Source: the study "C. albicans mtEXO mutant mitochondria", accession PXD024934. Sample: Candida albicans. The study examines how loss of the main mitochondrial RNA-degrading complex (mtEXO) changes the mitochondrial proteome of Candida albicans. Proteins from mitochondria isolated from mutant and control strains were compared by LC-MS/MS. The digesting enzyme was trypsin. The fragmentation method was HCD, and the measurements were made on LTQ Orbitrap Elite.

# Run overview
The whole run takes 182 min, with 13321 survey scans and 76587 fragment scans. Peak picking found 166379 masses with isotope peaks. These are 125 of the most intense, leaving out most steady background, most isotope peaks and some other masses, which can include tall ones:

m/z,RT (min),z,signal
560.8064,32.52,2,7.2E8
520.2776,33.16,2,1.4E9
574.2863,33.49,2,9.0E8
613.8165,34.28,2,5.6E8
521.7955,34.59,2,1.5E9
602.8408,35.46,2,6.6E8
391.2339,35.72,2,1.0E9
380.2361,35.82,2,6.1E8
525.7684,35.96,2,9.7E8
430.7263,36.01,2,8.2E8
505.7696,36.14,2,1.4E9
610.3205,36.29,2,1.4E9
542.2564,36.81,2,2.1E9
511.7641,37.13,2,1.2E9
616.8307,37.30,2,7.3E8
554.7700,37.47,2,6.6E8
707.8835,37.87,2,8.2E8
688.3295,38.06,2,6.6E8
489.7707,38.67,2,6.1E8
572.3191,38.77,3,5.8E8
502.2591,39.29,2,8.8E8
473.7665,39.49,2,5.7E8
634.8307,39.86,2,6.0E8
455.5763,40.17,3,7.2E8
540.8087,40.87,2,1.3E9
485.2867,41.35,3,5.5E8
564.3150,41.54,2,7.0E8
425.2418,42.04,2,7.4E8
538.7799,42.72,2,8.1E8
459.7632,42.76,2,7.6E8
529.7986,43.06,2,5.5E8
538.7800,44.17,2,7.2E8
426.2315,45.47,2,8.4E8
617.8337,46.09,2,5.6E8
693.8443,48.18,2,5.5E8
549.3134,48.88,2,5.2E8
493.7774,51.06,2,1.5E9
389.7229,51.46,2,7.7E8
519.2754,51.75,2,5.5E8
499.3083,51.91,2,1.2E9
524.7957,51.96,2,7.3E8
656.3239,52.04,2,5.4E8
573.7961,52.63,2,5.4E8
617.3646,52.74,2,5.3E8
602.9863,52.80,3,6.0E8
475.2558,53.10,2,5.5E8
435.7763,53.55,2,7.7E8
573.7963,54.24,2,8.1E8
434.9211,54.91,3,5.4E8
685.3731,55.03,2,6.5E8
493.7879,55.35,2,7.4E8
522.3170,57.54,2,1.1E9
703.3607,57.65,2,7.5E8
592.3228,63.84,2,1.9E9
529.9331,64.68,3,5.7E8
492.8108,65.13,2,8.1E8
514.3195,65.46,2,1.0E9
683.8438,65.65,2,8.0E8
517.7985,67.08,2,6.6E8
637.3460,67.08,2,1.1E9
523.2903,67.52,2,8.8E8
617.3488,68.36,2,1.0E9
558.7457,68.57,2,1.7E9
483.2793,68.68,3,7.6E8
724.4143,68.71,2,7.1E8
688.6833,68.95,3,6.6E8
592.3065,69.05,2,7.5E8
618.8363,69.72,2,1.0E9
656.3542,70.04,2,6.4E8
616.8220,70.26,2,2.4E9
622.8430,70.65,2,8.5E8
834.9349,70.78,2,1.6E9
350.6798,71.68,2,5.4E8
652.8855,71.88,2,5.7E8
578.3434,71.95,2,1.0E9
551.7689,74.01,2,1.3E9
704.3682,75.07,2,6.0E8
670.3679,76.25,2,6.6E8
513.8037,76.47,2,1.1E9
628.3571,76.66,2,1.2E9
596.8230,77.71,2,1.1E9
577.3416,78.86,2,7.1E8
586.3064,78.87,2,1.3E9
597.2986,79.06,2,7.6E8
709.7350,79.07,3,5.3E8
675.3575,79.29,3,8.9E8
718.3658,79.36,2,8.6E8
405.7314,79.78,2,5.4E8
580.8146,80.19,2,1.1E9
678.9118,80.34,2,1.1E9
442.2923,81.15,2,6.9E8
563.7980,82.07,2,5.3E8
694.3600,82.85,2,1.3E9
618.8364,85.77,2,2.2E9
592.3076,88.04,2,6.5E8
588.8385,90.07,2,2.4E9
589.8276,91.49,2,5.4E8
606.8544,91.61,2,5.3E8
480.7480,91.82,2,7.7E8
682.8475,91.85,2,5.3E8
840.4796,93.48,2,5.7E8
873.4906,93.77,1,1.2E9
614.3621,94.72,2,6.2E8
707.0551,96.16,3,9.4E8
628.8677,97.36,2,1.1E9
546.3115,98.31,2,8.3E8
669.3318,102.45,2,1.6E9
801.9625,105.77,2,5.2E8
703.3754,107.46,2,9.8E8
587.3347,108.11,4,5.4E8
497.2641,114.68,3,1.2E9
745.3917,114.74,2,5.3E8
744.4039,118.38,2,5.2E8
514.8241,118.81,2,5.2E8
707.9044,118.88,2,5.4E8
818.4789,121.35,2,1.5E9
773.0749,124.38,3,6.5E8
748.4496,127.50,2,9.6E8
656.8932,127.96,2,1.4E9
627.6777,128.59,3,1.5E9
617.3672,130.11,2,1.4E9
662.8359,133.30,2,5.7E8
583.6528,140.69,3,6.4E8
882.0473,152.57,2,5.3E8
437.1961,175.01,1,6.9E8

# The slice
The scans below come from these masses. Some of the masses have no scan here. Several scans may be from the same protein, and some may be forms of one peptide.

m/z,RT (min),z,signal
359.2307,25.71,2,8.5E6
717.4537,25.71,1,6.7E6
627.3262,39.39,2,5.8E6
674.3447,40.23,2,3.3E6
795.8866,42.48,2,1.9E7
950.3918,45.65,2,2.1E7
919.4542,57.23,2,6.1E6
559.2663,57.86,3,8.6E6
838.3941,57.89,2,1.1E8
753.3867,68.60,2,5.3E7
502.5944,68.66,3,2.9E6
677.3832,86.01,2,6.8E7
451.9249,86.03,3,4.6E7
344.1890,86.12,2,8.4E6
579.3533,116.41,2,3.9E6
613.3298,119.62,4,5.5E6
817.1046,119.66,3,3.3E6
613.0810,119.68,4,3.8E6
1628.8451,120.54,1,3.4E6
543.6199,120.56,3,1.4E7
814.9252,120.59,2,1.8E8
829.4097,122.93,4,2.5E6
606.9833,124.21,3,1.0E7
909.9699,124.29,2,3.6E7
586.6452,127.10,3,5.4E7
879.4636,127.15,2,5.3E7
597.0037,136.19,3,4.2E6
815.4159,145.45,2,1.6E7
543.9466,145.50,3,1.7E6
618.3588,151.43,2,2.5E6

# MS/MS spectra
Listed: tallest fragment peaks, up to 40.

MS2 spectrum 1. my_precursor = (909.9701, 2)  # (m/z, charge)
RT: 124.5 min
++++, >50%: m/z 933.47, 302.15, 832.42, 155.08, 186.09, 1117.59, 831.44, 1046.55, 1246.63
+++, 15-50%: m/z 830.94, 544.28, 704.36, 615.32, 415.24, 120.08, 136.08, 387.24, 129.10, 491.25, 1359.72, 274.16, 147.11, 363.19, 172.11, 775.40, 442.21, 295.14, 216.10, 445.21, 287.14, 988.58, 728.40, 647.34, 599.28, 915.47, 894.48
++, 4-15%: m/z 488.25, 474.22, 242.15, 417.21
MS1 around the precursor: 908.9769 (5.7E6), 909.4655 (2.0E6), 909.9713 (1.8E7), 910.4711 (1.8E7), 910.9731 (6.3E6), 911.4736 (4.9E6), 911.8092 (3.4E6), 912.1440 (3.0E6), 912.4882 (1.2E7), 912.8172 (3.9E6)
Fragment ions:
147.11 y1
363.19 y3
491.25 y4
647.34 y6
704.36 y7
775.40 y8
832.42 y9
933.47 y10
1046.55 y11
1117.59 y12
1246.63 y13
1359.72 y14
830.94 y17^2
129.10 y1-H2O
474.22 y4-NH3
295.14 b4-H2O
442.21 b5-H2O
155.08 internal PG
186.09 internal GAG
287.14 internal TGAG
302.15 internal PGF
415.24 internal PGFL
544.28 internal PGFLE
615.32 internal PGFLEA
120.08 immonium F
831.44 y17^2 M+1
Candidate: SAPGFLEALTGAGGVQTDK
Chance of being right: 0.99
Not ruled out: none close
From: Pho88p (PHO88, A0A1D8PTX9)

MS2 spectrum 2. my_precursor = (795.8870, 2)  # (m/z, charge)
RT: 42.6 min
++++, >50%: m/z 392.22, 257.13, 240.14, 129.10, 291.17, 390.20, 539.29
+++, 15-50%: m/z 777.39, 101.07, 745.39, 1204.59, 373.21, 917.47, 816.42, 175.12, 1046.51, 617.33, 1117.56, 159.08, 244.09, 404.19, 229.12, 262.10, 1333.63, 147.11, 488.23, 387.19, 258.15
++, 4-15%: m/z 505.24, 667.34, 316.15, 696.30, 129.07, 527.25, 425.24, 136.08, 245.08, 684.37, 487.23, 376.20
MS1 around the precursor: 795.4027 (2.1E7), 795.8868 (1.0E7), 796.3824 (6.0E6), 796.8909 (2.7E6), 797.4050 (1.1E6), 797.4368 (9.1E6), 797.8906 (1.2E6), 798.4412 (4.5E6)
Fragment ions:
262.10 y2
390.20 y3
617.33 y6
745.39 y8
816.42 y9
917.47 y10
1046.51 y11
1117.56 y12
1204.59 y13
1333.63 y14
159.08 b2
258.15 b3
387.19 b4
244.09 y2-H2O
245.08 y2-NH3
240.14 b3-H2O
527.25 b6-H2O
257.13 internal AGAG
316.15 internal SVE
101.07 immonium Q
Candidate: ASVESAETAGAGGIKQD
Chance of being right: 0.99
Not ruled out: none close
From: Pho88p (PHO88, A0A1D8PTX9)

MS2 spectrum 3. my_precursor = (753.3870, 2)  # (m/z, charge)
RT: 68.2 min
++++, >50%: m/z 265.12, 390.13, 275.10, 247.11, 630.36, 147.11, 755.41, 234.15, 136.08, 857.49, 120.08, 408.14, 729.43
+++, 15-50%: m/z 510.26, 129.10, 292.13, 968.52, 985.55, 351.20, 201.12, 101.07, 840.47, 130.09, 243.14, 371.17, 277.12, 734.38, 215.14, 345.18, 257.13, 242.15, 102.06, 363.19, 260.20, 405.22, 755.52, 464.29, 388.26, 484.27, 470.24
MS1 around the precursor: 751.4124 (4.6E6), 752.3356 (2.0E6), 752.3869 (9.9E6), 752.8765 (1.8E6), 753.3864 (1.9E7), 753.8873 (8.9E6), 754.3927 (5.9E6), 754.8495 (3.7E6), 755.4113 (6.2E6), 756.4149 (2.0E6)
Fragment ions:
147.11 y1
260.20 y2
388.26 y3
630.36 y5
729.43 y6
857.49 y7
985.55 y8
408.14 b3
129.10 y1-H2O
130.09 y1-NH3
840.47 y7-NH3
968.52 y8-NH3
275.10 b2-H2O
390.13 b3-H2O
102.06 a1
265.12 a2
242.15 internal LQ
257.13 internal QQ
371.17 internal NQQ
470.24 internal QQVN
101.07 immonium Q
136.08 immonium Y
Candidate: EYDLQQVNQQIK
Chance of being right: 0.99
Not ruled out: none close
From: Pho88p (PHO88, A0A1D8PTX9)

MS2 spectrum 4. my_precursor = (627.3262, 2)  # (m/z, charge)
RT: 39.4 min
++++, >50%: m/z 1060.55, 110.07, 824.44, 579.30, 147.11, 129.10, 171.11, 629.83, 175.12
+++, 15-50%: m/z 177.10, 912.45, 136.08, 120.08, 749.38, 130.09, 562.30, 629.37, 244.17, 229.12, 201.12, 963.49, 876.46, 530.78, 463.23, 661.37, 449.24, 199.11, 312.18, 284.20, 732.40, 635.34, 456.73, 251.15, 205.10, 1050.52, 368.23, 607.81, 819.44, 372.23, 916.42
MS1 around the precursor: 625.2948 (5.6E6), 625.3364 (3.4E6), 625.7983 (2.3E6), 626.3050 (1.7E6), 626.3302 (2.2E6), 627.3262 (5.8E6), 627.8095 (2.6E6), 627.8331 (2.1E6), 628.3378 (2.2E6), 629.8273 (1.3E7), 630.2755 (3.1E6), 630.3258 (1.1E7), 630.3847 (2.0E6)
Fragment ions:
175.12 y1
312.18 y2
449.24 y3
635.34 y5
749.38 y6
912.45 y7
456.73 y7^2
229.12 b2
463.23 b8-NH3^2
201.12 a2
110.07 immonium H
136.08 immonium Y
Candidate: LDIYNSVHHR
Chance of being right: 0.99
Not ruled out: none close
From: Phosphatase (CAALFM_C300570CA, Q5A7R0)

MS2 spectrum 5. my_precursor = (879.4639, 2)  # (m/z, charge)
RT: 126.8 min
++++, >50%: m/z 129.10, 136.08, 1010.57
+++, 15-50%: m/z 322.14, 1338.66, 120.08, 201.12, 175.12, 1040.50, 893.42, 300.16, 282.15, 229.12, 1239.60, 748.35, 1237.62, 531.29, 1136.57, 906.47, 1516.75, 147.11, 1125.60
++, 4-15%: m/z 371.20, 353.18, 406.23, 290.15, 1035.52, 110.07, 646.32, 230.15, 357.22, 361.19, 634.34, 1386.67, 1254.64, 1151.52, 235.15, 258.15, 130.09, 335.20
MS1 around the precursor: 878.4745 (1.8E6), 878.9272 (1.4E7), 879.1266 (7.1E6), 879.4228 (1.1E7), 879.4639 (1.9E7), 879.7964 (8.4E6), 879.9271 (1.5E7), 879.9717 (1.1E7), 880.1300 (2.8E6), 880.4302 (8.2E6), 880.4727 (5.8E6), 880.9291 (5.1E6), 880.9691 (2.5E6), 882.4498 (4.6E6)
Fragment ions:
175.12 y1
1010.57 y8
1125.60 y9
1254.64 y10
1516.75 y12
357.22 b3
748.35 b6
1237.62 y10-NH3
120.08 immonium F
136.08 immonium Y
Candidate: KLDFEDPTILFYTR
Chance of being right: 0.90
Not ruled out: none close
From: Pho88p (PHO88, A0A1D8PTX9)

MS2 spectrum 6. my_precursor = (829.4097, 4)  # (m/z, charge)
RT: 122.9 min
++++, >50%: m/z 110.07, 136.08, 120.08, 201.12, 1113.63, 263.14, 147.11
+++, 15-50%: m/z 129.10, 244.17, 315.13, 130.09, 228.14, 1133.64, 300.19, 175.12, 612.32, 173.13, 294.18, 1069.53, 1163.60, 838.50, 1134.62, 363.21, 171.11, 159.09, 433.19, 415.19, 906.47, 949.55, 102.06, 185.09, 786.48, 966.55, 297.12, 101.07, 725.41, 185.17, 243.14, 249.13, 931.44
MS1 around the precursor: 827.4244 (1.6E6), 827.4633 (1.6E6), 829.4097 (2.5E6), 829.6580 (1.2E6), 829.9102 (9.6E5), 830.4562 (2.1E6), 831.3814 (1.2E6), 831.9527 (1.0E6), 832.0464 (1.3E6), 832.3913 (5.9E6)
Fragment ions: no assignments
Candidate: none found

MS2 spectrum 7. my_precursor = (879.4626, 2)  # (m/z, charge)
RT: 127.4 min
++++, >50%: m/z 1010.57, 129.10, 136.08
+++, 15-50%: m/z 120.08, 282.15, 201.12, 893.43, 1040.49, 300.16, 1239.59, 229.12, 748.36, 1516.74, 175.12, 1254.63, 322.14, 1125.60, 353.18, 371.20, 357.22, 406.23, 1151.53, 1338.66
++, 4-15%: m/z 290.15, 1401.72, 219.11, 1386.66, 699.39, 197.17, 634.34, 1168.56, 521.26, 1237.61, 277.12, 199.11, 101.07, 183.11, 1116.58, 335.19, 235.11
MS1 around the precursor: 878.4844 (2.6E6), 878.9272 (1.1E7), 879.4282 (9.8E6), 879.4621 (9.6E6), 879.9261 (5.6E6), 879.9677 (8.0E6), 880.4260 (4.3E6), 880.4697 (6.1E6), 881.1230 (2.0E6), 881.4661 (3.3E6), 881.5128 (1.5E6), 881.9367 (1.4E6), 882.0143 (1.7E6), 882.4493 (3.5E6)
The same precursor as scan 5. Recurring here: scan 5's b3, b6, y1, y8, y9 and y12.
Fragment ions:
175.12 y1
699.39 y5
1010.57 y8
1125.60 y9
1401.72 y11
1516.74 y12
357.22 b3
748.36 b6
1237.61 y10-NH3
199.11 internal PT
201.12 internal LD-CO
229.12 internal LD
277.12 internal FE
120.08 immonium F
136.08 immonium Y
Candidate: KLDFEDPTILFYTR
Chance of being right: 0.99
Not ruled out: none close
From: Pho88p (PHO88, A0A1D8PTX9)

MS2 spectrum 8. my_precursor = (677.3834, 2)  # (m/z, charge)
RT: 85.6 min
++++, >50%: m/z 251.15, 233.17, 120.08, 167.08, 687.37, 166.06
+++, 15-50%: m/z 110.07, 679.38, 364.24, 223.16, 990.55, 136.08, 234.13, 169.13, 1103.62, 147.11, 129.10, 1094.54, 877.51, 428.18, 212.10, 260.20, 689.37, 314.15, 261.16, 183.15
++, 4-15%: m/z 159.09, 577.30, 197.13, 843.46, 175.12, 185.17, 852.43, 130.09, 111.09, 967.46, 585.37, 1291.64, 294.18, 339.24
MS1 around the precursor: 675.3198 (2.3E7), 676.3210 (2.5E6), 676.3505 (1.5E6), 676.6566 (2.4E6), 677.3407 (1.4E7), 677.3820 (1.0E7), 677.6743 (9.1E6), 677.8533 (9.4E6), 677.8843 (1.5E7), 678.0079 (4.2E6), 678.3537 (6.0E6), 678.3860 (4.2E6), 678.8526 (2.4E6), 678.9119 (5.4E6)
Fragment ions:
147.11 y1
260.20 y2
687.37 y7
843.46 y9
1103.62 y11
251.15 b2
364.24 b3
129.10 y1-H2O
130.09 y1-NH3
223.16 a2
169.13 internal VP-CO
197.13 internal VP
233.17 internal LF-CO
261.16 internal LF
428.18 internal PASGD
110.07 immonium H
120.08 immonium F
Candidate: IHLFGVPASGDLK
Chance of being right: 0.99
Not ruled out: none close
From: Pho88p (PHO88, A0A1D8PTX9)

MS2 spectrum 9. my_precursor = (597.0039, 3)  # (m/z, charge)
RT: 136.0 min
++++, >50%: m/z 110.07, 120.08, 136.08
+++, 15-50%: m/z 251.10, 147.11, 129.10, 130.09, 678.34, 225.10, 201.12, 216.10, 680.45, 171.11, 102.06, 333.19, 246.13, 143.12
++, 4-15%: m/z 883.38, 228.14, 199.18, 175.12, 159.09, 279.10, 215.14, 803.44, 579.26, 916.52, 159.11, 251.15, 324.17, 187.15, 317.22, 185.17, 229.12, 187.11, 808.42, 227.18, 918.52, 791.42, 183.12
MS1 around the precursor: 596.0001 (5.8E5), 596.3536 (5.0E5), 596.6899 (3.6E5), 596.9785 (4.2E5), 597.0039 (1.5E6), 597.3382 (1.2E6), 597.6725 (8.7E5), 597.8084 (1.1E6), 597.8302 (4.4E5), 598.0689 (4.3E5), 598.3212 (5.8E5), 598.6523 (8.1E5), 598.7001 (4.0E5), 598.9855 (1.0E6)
Fragment ions:
147.11 y1
317.22 y3
159.11 y3^2
680.45 y6
225.10 b2
324.17 b3
883.38 b8
129.10 y1-H2O
130.09 y1-NH3
102.06 immonium E
110.07 immonium H
Candidate: HSVLSEDDLIHLLGIK
Chance of being right: 0.90
Not ruled out: none close
From: Transcription factor TFIIE subunit (TFA1, Q5APB4)

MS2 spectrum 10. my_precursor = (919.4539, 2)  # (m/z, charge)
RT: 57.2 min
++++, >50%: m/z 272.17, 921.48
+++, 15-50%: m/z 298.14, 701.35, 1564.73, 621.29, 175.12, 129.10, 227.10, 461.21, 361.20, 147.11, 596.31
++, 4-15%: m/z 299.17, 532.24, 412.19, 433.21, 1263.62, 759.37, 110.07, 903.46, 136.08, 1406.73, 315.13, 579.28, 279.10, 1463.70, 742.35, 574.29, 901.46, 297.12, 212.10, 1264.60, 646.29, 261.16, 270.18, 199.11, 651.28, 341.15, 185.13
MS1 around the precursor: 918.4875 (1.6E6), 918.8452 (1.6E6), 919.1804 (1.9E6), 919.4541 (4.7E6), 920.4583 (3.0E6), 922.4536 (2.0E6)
Fragment ions:
147.11 y1
261.16 y2
701.35 y6
1263.62 y12
574.29 b6
129.10 y1-H2O
315.13 b4-H2O
Candidate: GTSSIQSSTSSLPEDVNK with an M+1 precursor
Chance of being right: 0.90
Not ruled out: none close
From: HECT-type E3 ubiquitin transferase (CAALFM_CR01170WA, Q5A892)

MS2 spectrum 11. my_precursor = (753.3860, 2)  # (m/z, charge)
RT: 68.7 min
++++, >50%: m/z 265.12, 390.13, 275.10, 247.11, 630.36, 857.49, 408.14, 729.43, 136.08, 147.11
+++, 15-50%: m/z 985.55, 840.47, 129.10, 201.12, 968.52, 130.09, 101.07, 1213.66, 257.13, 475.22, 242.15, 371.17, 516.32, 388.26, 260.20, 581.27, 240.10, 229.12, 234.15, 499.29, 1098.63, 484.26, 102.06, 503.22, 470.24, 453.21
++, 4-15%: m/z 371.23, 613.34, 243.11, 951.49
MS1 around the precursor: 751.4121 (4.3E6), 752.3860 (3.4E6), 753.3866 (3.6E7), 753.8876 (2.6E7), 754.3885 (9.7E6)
Same precursor as scan 3. Shared peaks include scan 3's b3, y1, y2, y3, y5, y6, y7 and y8.
Fragment ions:
147.11 y1
260.20 y2
388.26 y3
516.32 y4
630.36 y5
729.43 y6
857.49 y7
985.55 y8
1098.63 y9
1213.66 y10
408.14 b3
129.10 y1-H2O
130.09 y1-NH3
371.23 y3-NH3
499.29 y4-NH3
613.34 y5-NH3
840.47 y7-NH3
968.52 y8-NH3
275.10 b2-H2O
390.13 b3-H2O
503.22 b4-H2O
102.06 a1
265.12 a2
201.12 internal DL-CO
229.12 internal DL
242.15 internal LQ
243.11 internal NQ
257.13 internal QQ
371.17 internal NQQ
470.24 internal QQVN
101.07 immonium Q
136.08 immonium Y
Candidate: EYDLQQVNQQIK
Chance of being right: 0.99
Not ruled out: none close
From: Pho88p (PHO88, A0A1D8PTX9)

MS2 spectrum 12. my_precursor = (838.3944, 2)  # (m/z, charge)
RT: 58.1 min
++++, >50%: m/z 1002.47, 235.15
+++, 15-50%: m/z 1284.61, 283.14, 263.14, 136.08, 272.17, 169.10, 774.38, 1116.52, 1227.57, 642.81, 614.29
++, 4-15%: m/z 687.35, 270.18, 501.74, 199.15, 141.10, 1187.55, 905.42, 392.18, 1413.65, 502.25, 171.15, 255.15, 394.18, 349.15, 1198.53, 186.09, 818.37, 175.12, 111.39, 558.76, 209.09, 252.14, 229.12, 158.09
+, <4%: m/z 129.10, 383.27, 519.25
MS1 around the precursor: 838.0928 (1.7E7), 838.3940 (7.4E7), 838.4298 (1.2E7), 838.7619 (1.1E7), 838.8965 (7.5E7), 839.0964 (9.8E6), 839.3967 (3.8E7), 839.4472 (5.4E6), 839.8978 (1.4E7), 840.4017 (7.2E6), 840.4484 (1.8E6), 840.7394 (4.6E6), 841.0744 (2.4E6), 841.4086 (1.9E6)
Fragment ions:
175.12 y1
272.17 y2
687.35 y6
774.38 y7
905.42 y8
1002.47 y9
501.74 y9^2
1116.52 y10
558.76 y10^2
1187.55 y11
1284.61 y12
642.81 y12^2
1413.65 y13
263.14 b2
392.18 b3
158.09 y1-NH3
255.15 y2-NH3
235.15 a2
141.10 internal PA-CO
169.10 internal PA
186.09 internal AN
229.12 internal VE
283.14 internal PAN
136.08 immonium Y
Candidate: YVEPANPMSGQTEPR
Chance of being right: 0.99
Not ruled out: none close
From: Pho88p (PHO88, A0A1D8PTX9)

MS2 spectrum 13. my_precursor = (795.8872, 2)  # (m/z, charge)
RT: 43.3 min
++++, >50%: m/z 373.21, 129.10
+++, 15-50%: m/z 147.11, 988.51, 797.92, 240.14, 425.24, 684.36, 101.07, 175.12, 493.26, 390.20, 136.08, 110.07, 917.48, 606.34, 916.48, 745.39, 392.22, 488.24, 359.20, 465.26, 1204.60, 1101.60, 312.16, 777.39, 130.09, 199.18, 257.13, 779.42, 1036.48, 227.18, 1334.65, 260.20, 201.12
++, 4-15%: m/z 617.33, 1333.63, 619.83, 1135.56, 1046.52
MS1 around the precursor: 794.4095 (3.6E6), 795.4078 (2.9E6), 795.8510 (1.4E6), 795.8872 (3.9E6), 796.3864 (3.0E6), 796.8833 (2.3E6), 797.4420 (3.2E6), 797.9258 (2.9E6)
The same precursor as scan 2. Recurring here: scan 2's y3, y6, y8, y10, y11, y13 and y14.
Fragment ions:
390.20 y3
617.33 y6
745.39 y8
917.48 y10
1046.52 y11
1204.60 y13
1333.63 y14
240.14 b3-H2O
101.07 immonium Q
Candidate: ASVESAETAGAGGIKQD
Chance of being right: 0.90
Not ruled out: none close
From: Pho88p (PHO88, A0A1D8PTX9)

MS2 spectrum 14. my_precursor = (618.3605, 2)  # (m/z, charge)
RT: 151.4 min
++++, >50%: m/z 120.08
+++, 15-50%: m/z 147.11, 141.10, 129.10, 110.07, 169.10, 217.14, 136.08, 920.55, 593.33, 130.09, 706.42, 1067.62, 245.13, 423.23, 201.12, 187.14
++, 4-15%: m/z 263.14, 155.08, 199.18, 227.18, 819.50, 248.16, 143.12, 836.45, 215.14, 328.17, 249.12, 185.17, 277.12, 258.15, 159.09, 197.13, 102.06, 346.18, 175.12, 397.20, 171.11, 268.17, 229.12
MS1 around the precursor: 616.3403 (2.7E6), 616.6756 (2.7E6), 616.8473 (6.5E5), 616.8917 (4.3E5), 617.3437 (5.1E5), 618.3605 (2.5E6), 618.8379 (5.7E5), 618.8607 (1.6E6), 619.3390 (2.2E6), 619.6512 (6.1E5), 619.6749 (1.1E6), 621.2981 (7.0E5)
Fragment ions:
147.11 y1
423.23 y3
593.33 y5
706.42 y6
819.50 y7
920.55 y8
1067.62 y9
169.10 b2
129.10 y1-H2O
130.09 y1-NH3
258.15 y2-H2O
141.10 a2
143.12 internal IG-CO
171.11 internal IG
187.14 internal TI-CO
197.13 internal TI-H2O
199.18 internal II-CO
215.14 internal TI
217.14 internal PF-CO
227.18 internal II
245.13 internal PF
249.12 internal FT
277.12 internal FE
328.17 internal PFT-H2O
346.18 internal PFT
102.06 immonium E
120.08 immonium F
Candidate: APFTIIGLFEK
Chance of being right: 0.99
Not ruled out: none close
From: HECT-type E3 ubiquitin transferase (CAALFM_CR01170WA, Q5A892)

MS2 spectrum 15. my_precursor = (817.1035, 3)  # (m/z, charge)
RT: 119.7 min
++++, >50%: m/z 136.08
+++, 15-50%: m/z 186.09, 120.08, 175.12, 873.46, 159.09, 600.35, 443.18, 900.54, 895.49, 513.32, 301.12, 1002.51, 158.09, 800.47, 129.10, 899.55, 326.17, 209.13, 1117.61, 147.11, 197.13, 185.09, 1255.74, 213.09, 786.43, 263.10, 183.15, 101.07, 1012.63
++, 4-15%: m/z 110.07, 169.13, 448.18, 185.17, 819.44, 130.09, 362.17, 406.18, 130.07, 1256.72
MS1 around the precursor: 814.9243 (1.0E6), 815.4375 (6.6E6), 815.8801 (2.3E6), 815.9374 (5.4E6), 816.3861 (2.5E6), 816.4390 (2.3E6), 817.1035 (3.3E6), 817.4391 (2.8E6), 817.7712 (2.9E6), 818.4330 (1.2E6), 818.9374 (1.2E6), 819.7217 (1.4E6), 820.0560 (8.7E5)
Fragment ions:
147.11 y1
895.49 y15^2
186.09 b2
301.12 b3
448.18 b4
129.10 y1-H2O
130.09 y1-NH3
158.09 a2
326.17 internal PVE
362.17 internal DFV
101.07 immonium Q
110.07 immonium H
120.08 immonium F
136.08 immonium Y
Candidate: NADFVIPVEIDNQIHHVYVVK
Chance of being right: 0.90
Not ruled out: none close
From: Phosphatase (CAALFM_C300570CA, Q5A7R0)

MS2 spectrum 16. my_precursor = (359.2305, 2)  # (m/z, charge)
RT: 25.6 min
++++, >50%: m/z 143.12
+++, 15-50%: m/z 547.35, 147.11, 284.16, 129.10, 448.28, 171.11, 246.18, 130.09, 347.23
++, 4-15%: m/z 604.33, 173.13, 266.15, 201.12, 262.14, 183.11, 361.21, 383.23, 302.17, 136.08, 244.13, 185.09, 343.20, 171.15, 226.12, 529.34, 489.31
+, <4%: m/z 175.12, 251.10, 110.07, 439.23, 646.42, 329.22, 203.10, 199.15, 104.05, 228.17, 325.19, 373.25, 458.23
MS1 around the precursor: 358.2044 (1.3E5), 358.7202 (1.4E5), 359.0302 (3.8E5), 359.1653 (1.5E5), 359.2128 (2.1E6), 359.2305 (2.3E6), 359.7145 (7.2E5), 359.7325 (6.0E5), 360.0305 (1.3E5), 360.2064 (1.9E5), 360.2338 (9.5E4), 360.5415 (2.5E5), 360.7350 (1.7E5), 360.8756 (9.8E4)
Fragment ions:
147.11 y1
246.18 y2
347.23 y3
448.28 y4
547.35 y5
646.42 y6
171.11 b2
129.10 y1-H2O
130.09 y1-NH3
228.17 y2-H2O
329.22 y3-H2O
529.34 y5-H2O
143.12 a2
171.15 internal VV-CO
173.13 internal VT-CO
183.11 internal VT-H2O
185.09 internal TT-H2O
199.15 internal VV
201.12 internal VT
203.10 internal TT
284.16 internal VTT-H2O
302.17 internal VTT
Candidate: AVVTTVK
Chance of being right: 0.98
Not ruled out: none close
From: Pho88p (PHO88, A0A1D8PTX9)

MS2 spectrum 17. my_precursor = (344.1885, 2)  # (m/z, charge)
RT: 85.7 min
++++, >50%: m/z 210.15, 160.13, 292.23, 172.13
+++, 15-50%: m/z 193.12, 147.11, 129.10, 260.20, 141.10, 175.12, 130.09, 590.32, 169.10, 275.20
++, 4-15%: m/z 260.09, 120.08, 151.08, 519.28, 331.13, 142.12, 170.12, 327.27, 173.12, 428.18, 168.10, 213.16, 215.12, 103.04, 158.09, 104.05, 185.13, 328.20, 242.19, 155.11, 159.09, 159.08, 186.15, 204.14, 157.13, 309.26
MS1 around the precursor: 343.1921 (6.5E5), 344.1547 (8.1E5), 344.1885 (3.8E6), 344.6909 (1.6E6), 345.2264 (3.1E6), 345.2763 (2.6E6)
Fragment ions:
147.11 y1
260.20 y2
519.28 y5
590.32 y6
169.10 b2
428.18 b5
129.10 y1-H2O
130.09 y1-NH3
242.19 y2-H2O
141.10 a2
260.09 internal SGD
331.13 internal ASGD
Candidate: PASGDLK
Chance of being right: 0.95
Not ruled out: none close
From: Pho88p (PHO88, A0A1D8PTX9)

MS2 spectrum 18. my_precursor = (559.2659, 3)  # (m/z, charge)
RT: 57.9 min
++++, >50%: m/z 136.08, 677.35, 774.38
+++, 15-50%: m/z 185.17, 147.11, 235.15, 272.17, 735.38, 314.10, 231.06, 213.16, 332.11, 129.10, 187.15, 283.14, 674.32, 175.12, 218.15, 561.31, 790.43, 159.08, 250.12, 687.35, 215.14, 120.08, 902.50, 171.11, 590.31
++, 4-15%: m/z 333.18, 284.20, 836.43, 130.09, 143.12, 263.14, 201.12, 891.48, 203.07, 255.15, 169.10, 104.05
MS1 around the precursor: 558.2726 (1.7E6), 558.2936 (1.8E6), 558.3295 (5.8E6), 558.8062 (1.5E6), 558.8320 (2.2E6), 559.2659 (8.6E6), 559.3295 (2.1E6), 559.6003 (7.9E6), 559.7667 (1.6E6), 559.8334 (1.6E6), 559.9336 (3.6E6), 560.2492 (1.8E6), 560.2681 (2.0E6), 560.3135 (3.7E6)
The same neutral mass as scan 12, at another charge and at about the same time. Shared peaks include scan 12's b2, y1, y2, y6 and y7.
Fragment ions:
175.12 y1
272.17 y2
687.35 y6
774.38 y7
263.14 b2
674.32 b6
255.15 y2-NH3
235.15 a2
283.14 internal PAN
104.05 immonium M
136.08 immonium Y
Candidate: YVEPANPMSGQTEPR
Chance of being right: 0.90
Not ruled out: none close
From: Pho88p (PHO88, A0A1D8PTX9)

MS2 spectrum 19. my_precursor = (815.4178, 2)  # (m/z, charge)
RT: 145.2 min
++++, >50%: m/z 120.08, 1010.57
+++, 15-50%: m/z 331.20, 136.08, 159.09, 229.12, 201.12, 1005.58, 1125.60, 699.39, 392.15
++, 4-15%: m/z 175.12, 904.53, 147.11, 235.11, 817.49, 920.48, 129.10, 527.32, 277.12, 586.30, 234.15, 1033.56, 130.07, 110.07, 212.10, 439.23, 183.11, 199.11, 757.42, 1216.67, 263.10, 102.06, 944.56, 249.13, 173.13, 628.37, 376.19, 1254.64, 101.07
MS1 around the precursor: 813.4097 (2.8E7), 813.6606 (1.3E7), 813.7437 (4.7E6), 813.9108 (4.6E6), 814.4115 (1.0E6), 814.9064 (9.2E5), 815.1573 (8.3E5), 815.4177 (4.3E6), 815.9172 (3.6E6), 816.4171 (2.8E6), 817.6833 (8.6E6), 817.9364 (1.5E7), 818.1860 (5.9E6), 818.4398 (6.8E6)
Relative to scan 7, the neutral mass is about 128.09 Da lighter. Recurring here: scan 7's y1, y5, y8 and y9. Moved by the same mass: scan 7's b3 to 229.12 (b2 here).
Fragment ions:
175.12 y1
439.23 y3
586.30 y4
699.39 y5
1010.57 y8
1125.60 y9
1254.64 y10
229.12 b2
376.19 b3
201.12 a2
199.11 internal PT
235.11 internal DF-CO
249.13 internal FE-CO
263.10 internal DF
277.12 internal FE
392.15 internal DFE
102.06 immonium E
120.08 immonium F
136.08 immonium Y
Candidate: LDFEDPTILFYTR
Chance of being right: 0.99
Not ruled out: none close
From: Pho88p (PHO88, A0A1D8PTX9)

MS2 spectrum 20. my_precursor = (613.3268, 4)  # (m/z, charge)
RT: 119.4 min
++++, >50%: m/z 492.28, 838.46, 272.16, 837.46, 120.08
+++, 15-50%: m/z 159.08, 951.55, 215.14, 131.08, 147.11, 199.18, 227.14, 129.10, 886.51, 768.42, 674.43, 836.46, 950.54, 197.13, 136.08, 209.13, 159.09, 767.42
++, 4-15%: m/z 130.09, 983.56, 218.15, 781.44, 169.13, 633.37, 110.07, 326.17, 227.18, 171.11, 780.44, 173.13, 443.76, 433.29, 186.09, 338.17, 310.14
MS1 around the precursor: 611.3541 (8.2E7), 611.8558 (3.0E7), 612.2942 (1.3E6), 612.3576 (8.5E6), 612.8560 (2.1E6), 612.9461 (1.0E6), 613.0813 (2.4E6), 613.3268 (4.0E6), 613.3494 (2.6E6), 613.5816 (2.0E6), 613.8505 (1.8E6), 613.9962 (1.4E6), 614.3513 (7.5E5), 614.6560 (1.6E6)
Fragment ions: no assignments
Candidate: unidentified

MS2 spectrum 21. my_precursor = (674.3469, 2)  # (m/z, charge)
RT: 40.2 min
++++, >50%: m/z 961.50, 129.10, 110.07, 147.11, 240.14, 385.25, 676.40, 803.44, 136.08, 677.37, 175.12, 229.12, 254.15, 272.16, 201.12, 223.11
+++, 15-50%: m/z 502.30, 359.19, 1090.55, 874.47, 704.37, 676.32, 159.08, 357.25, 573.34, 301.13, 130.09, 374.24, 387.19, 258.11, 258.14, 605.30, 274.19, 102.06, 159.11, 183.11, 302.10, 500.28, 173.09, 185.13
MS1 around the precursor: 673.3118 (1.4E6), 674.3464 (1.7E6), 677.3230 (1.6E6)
Against scan 2, the neutral mass is about 243.08 Da lighter. Recurring here: scan 2's b2, b3 and b4. Moved by the same mass: scan 2's y6 to 374.24 (y4 here), y8 to 502.30 (y6 here), y9 to 573.34 (y7 here), y11 to 803.44 (y9 here), y12 to 874.47 (y10 here).
Fragment ions:
147.11 y1
374.24 y4
502.30 y6
573.34 y7
803.44 y9
874.47 y10
961.50 y11
1090.55 y12
159.08 b2
258.14 b3
387.19 b4
129.10 y1-H2O
130.09 y1-NH3
240.14 b3-H2O
359.19 a4
102.06 immonium E
Candidate: ASVESAETAGAGGIK
Chance of being right: 0.99
Not ruled out: none close
From: Pho88p (PHO88, A0A1D8PTX9)

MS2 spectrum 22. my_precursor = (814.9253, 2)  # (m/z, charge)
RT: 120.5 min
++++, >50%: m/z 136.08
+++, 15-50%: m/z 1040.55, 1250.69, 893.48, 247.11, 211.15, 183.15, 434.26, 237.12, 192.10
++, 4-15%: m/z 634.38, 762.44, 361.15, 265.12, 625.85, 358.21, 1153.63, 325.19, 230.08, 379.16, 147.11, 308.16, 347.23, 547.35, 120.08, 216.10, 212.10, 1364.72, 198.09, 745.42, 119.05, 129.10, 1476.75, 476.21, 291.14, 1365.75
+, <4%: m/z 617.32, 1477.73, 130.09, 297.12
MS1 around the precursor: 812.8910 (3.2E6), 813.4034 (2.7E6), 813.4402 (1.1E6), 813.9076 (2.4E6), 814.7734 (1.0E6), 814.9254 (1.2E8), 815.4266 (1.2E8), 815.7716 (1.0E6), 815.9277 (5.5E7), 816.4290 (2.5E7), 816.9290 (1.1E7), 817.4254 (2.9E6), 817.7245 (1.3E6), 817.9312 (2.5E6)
Fragment ions:
147.11 y1
347.23 y3
434.26 y4
547.35 y5
634.38 y6
762.44 y7
893.48 y8
1040.55 y9
1153.63 y10
1250.69 y11
625.85 y11^2
265.12 b2
379.16 b3
129.10 y1-H2O
130.09 y1-NH3
745.42 y7-NH3
247.11 b2-H2O
361.15 b3-H2O
237.12 a2
183.15 internal PL-CO
198.09 internal TN-H2O
211.15 internal PL
212.10 internal NP
216.10 internal TN
325.19 internal NPL
358.21 internal PLF
617.32 internal PLFMQ
120.08 immonium F
136.08 immonium Y
Candidate: YTNPLFMQSISSLK
Chance of being right: 0.99
Not ruled out: none close
From: Pho88p (PHO88, A0A1D8PTX9)

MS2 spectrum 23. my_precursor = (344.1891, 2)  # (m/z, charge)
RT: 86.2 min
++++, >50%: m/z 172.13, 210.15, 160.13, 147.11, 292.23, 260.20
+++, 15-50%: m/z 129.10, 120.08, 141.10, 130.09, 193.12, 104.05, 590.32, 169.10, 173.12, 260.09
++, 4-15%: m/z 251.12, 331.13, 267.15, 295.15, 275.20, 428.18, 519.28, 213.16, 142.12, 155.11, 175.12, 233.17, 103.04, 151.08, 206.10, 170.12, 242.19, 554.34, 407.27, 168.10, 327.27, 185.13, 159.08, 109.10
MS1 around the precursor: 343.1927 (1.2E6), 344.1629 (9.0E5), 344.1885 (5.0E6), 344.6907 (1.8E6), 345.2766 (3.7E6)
The same precursor as scan 17. Recurring here: that scan's b2, b5, y1, y2, y5 and y6.
Fragment ions:
147.11 y1
260.20 y2
519.28 y5
590.32 y6
169.10 b2
428.18 b5
129.10 y1-H2O
130.09 y1-NH3
242.19 y2-H2O
295.15 b4-H2O
141.10 a2
260.09 internal SGD
331.13 internal ASGD
Candidate: PASGDLK
Chance of being right: 0.95
Not ruled out: none close
From: Pho88p (PHO88, A0A1D8PTX9)

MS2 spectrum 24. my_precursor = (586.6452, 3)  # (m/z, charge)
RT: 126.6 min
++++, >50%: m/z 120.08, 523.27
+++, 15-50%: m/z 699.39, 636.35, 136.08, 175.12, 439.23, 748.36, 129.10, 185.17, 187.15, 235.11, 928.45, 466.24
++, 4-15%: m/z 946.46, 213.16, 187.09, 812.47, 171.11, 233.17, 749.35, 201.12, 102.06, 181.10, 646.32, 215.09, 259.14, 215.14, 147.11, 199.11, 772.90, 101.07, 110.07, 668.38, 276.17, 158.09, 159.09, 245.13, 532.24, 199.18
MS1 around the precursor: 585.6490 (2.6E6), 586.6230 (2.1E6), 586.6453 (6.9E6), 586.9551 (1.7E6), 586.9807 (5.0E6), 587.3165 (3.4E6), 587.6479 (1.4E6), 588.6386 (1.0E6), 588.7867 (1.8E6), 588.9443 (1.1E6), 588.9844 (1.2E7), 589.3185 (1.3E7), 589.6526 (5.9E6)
Same neutral mass as scan 7, in a different charge state. Recurring here: scan 7's b6, y1 and y5.
Fragment ions:
175.12 y1
276.17 y2
439.23 y3
699.39 y5
812.47 y6
748.36 b6
946.46 b8
158.09 y1-NH3
259.14 y2-NH3
928.45 b8-H2O
171.11 internal PT-CO
181.10 internal PT-H2O
187.15 internal TI-CO
199.11 internal PT
215.14 internal TI
102.06 immonium E
120.08 immonium F
136.08 immonium Y
Candidate: KLDFEDPTILFYTR
Chance of being right: 0.90
Not ruled out: none close
From: Pho88p (PHO88, A0A1D8PTX9)

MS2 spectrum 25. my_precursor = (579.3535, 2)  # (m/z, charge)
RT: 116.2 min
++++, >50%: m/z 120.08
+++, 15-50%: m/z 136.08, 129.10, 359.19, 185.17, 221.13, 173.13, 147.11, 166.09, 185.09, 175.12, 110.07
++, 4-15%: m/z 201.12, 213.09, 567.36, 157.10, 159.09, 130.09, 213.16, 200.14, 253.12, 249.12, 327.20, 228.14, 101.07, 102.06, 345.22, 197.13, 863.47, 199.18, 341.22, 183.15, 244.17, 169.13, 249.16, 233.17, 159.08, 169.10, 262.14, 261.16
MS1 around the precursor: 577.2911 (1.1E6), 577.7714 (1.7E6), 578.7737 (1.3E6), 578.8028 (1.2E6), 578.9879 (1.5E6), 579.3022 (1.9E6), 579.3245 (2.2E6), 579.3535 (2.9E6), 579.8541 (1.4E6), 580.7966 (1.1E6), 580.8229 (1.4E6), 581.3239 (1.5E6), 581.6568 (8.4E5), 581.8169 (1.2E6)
Fragment ions:
147.11 y1
262.14 y2
359.19 y3
213.16 b2
327.20 b3
129.10 y1-H2O
130.09 y1-NH3
185.17 a2
341.22 internal NLL
120.08 immonium F
Candidate: LVNLLFVPDK
Chance of being right: 0.99
Not ruled out: none close
From: Derlin (CAALFM_C502390CA, A0A1D8PNE9)

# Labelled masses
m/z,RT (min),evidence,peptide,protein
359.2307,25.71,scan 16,AVVTTVK,PHO88
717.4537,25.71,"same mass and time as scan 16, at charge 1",AVVTTVK,PHO88
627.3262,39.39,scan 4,LDIYNSVHHR,Phosphatase (Q5A7R0)
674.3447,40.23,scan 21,ASVESAETAGAGGIK,PHO88
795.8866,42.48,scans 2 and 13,ASVESAETAGAGGIKQD,PHO88
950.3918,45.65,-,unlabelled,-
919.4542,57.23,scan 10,GTSSIQSSTSSLPEDVNK with an M+1 precursor,HECT-type E3 ubiquitin transferase (Q5A892)
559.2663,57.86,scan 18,YVEPANPMSGQTEPR,PHO88
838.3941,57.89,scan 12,YVEPANPMSGQTEPR,PHO88
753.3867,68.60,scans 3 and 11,EYDLQQVNQQIK,PHO88
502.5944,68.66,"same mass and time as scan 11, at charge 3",EYDLQQVNQQIK,PHO88
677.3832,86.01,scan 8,IHLFGVPASGDLK,PHO88
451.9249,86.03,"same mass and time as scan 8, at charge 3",IHLFGVPASGDLK,PHO88
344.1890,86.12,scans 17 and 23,PASGDLK,PHO88
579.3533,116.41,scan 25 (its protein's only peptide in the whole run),LVNLLFVPDK,Derlin (A0A1D8PNE9) (rests on one peptide)
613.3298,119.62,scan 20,unlabelled,-
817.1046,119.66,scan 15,NADFVIPVEIDNQIHHVYVVK,Phosphatase (Q5A7R0)
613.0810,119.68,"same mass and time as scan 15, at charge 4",NADFVIPVEIDNQIHHVYVVK,Phosphatase (Q5A7R0)
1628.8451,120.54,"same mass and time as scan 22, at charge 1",YTNPLFMQSISSLK,PHO88
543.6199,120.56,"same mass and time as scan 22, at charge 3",YTNPLFMQSISSLK,PHO88
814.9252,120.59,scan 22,YTNPLFMQSISSLK,PHO88
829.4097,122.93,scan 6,unlabelled,-
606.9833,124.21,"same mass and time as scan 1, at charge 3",SAPGFLEALTGAGGVQTDK,PHO88
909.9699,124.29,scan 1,SAPGFLEALTGAGGVQTDK,PHO88
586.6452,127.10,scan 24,KLDFEDPTILFYTR,PHO88
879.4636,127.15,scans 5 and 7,KLDFEDPTILFYTR,PHO88
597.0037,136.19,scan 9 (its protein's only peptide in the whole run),HSVLSEDDLIHLLGIK,TFA1 (rests on one peptide)
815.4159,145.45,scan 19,LDFEDPTILFYTR,PHO88
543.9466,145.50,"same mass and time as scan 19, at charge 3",LDFEDPTILFYTR,PHO88
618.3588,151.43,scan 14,APFTIIGLFEK,HECT-type E3 ubiquitin transferase (Q5A892)

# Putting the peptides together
- Scans 1, 2, 3, 5, 7, 8, 11, 12, 13, 16, 17, 18, 19, 21, 22, 23 and 24: 11 peptides of Pho88p (PHO88, A0A1D8PTX9). These scans cover residues 20-33, 65-98, 116-129, 139-151 and 156-191 of its 191 residues.
- Scans 4 and 15: 2 peptides of Phosphatase (CAALFM_C300570CA, Q5A7R0). These scans cover residues 292-312 and 347-356 of its 441 residues.
- Scans 10 and 14: 2 peptides of HECT-type E3 ubiquitin transferase (CAALFM_CR01170WA, Q5A892). These scans cover residues 761-778 and 799-809 of its 1711 residues.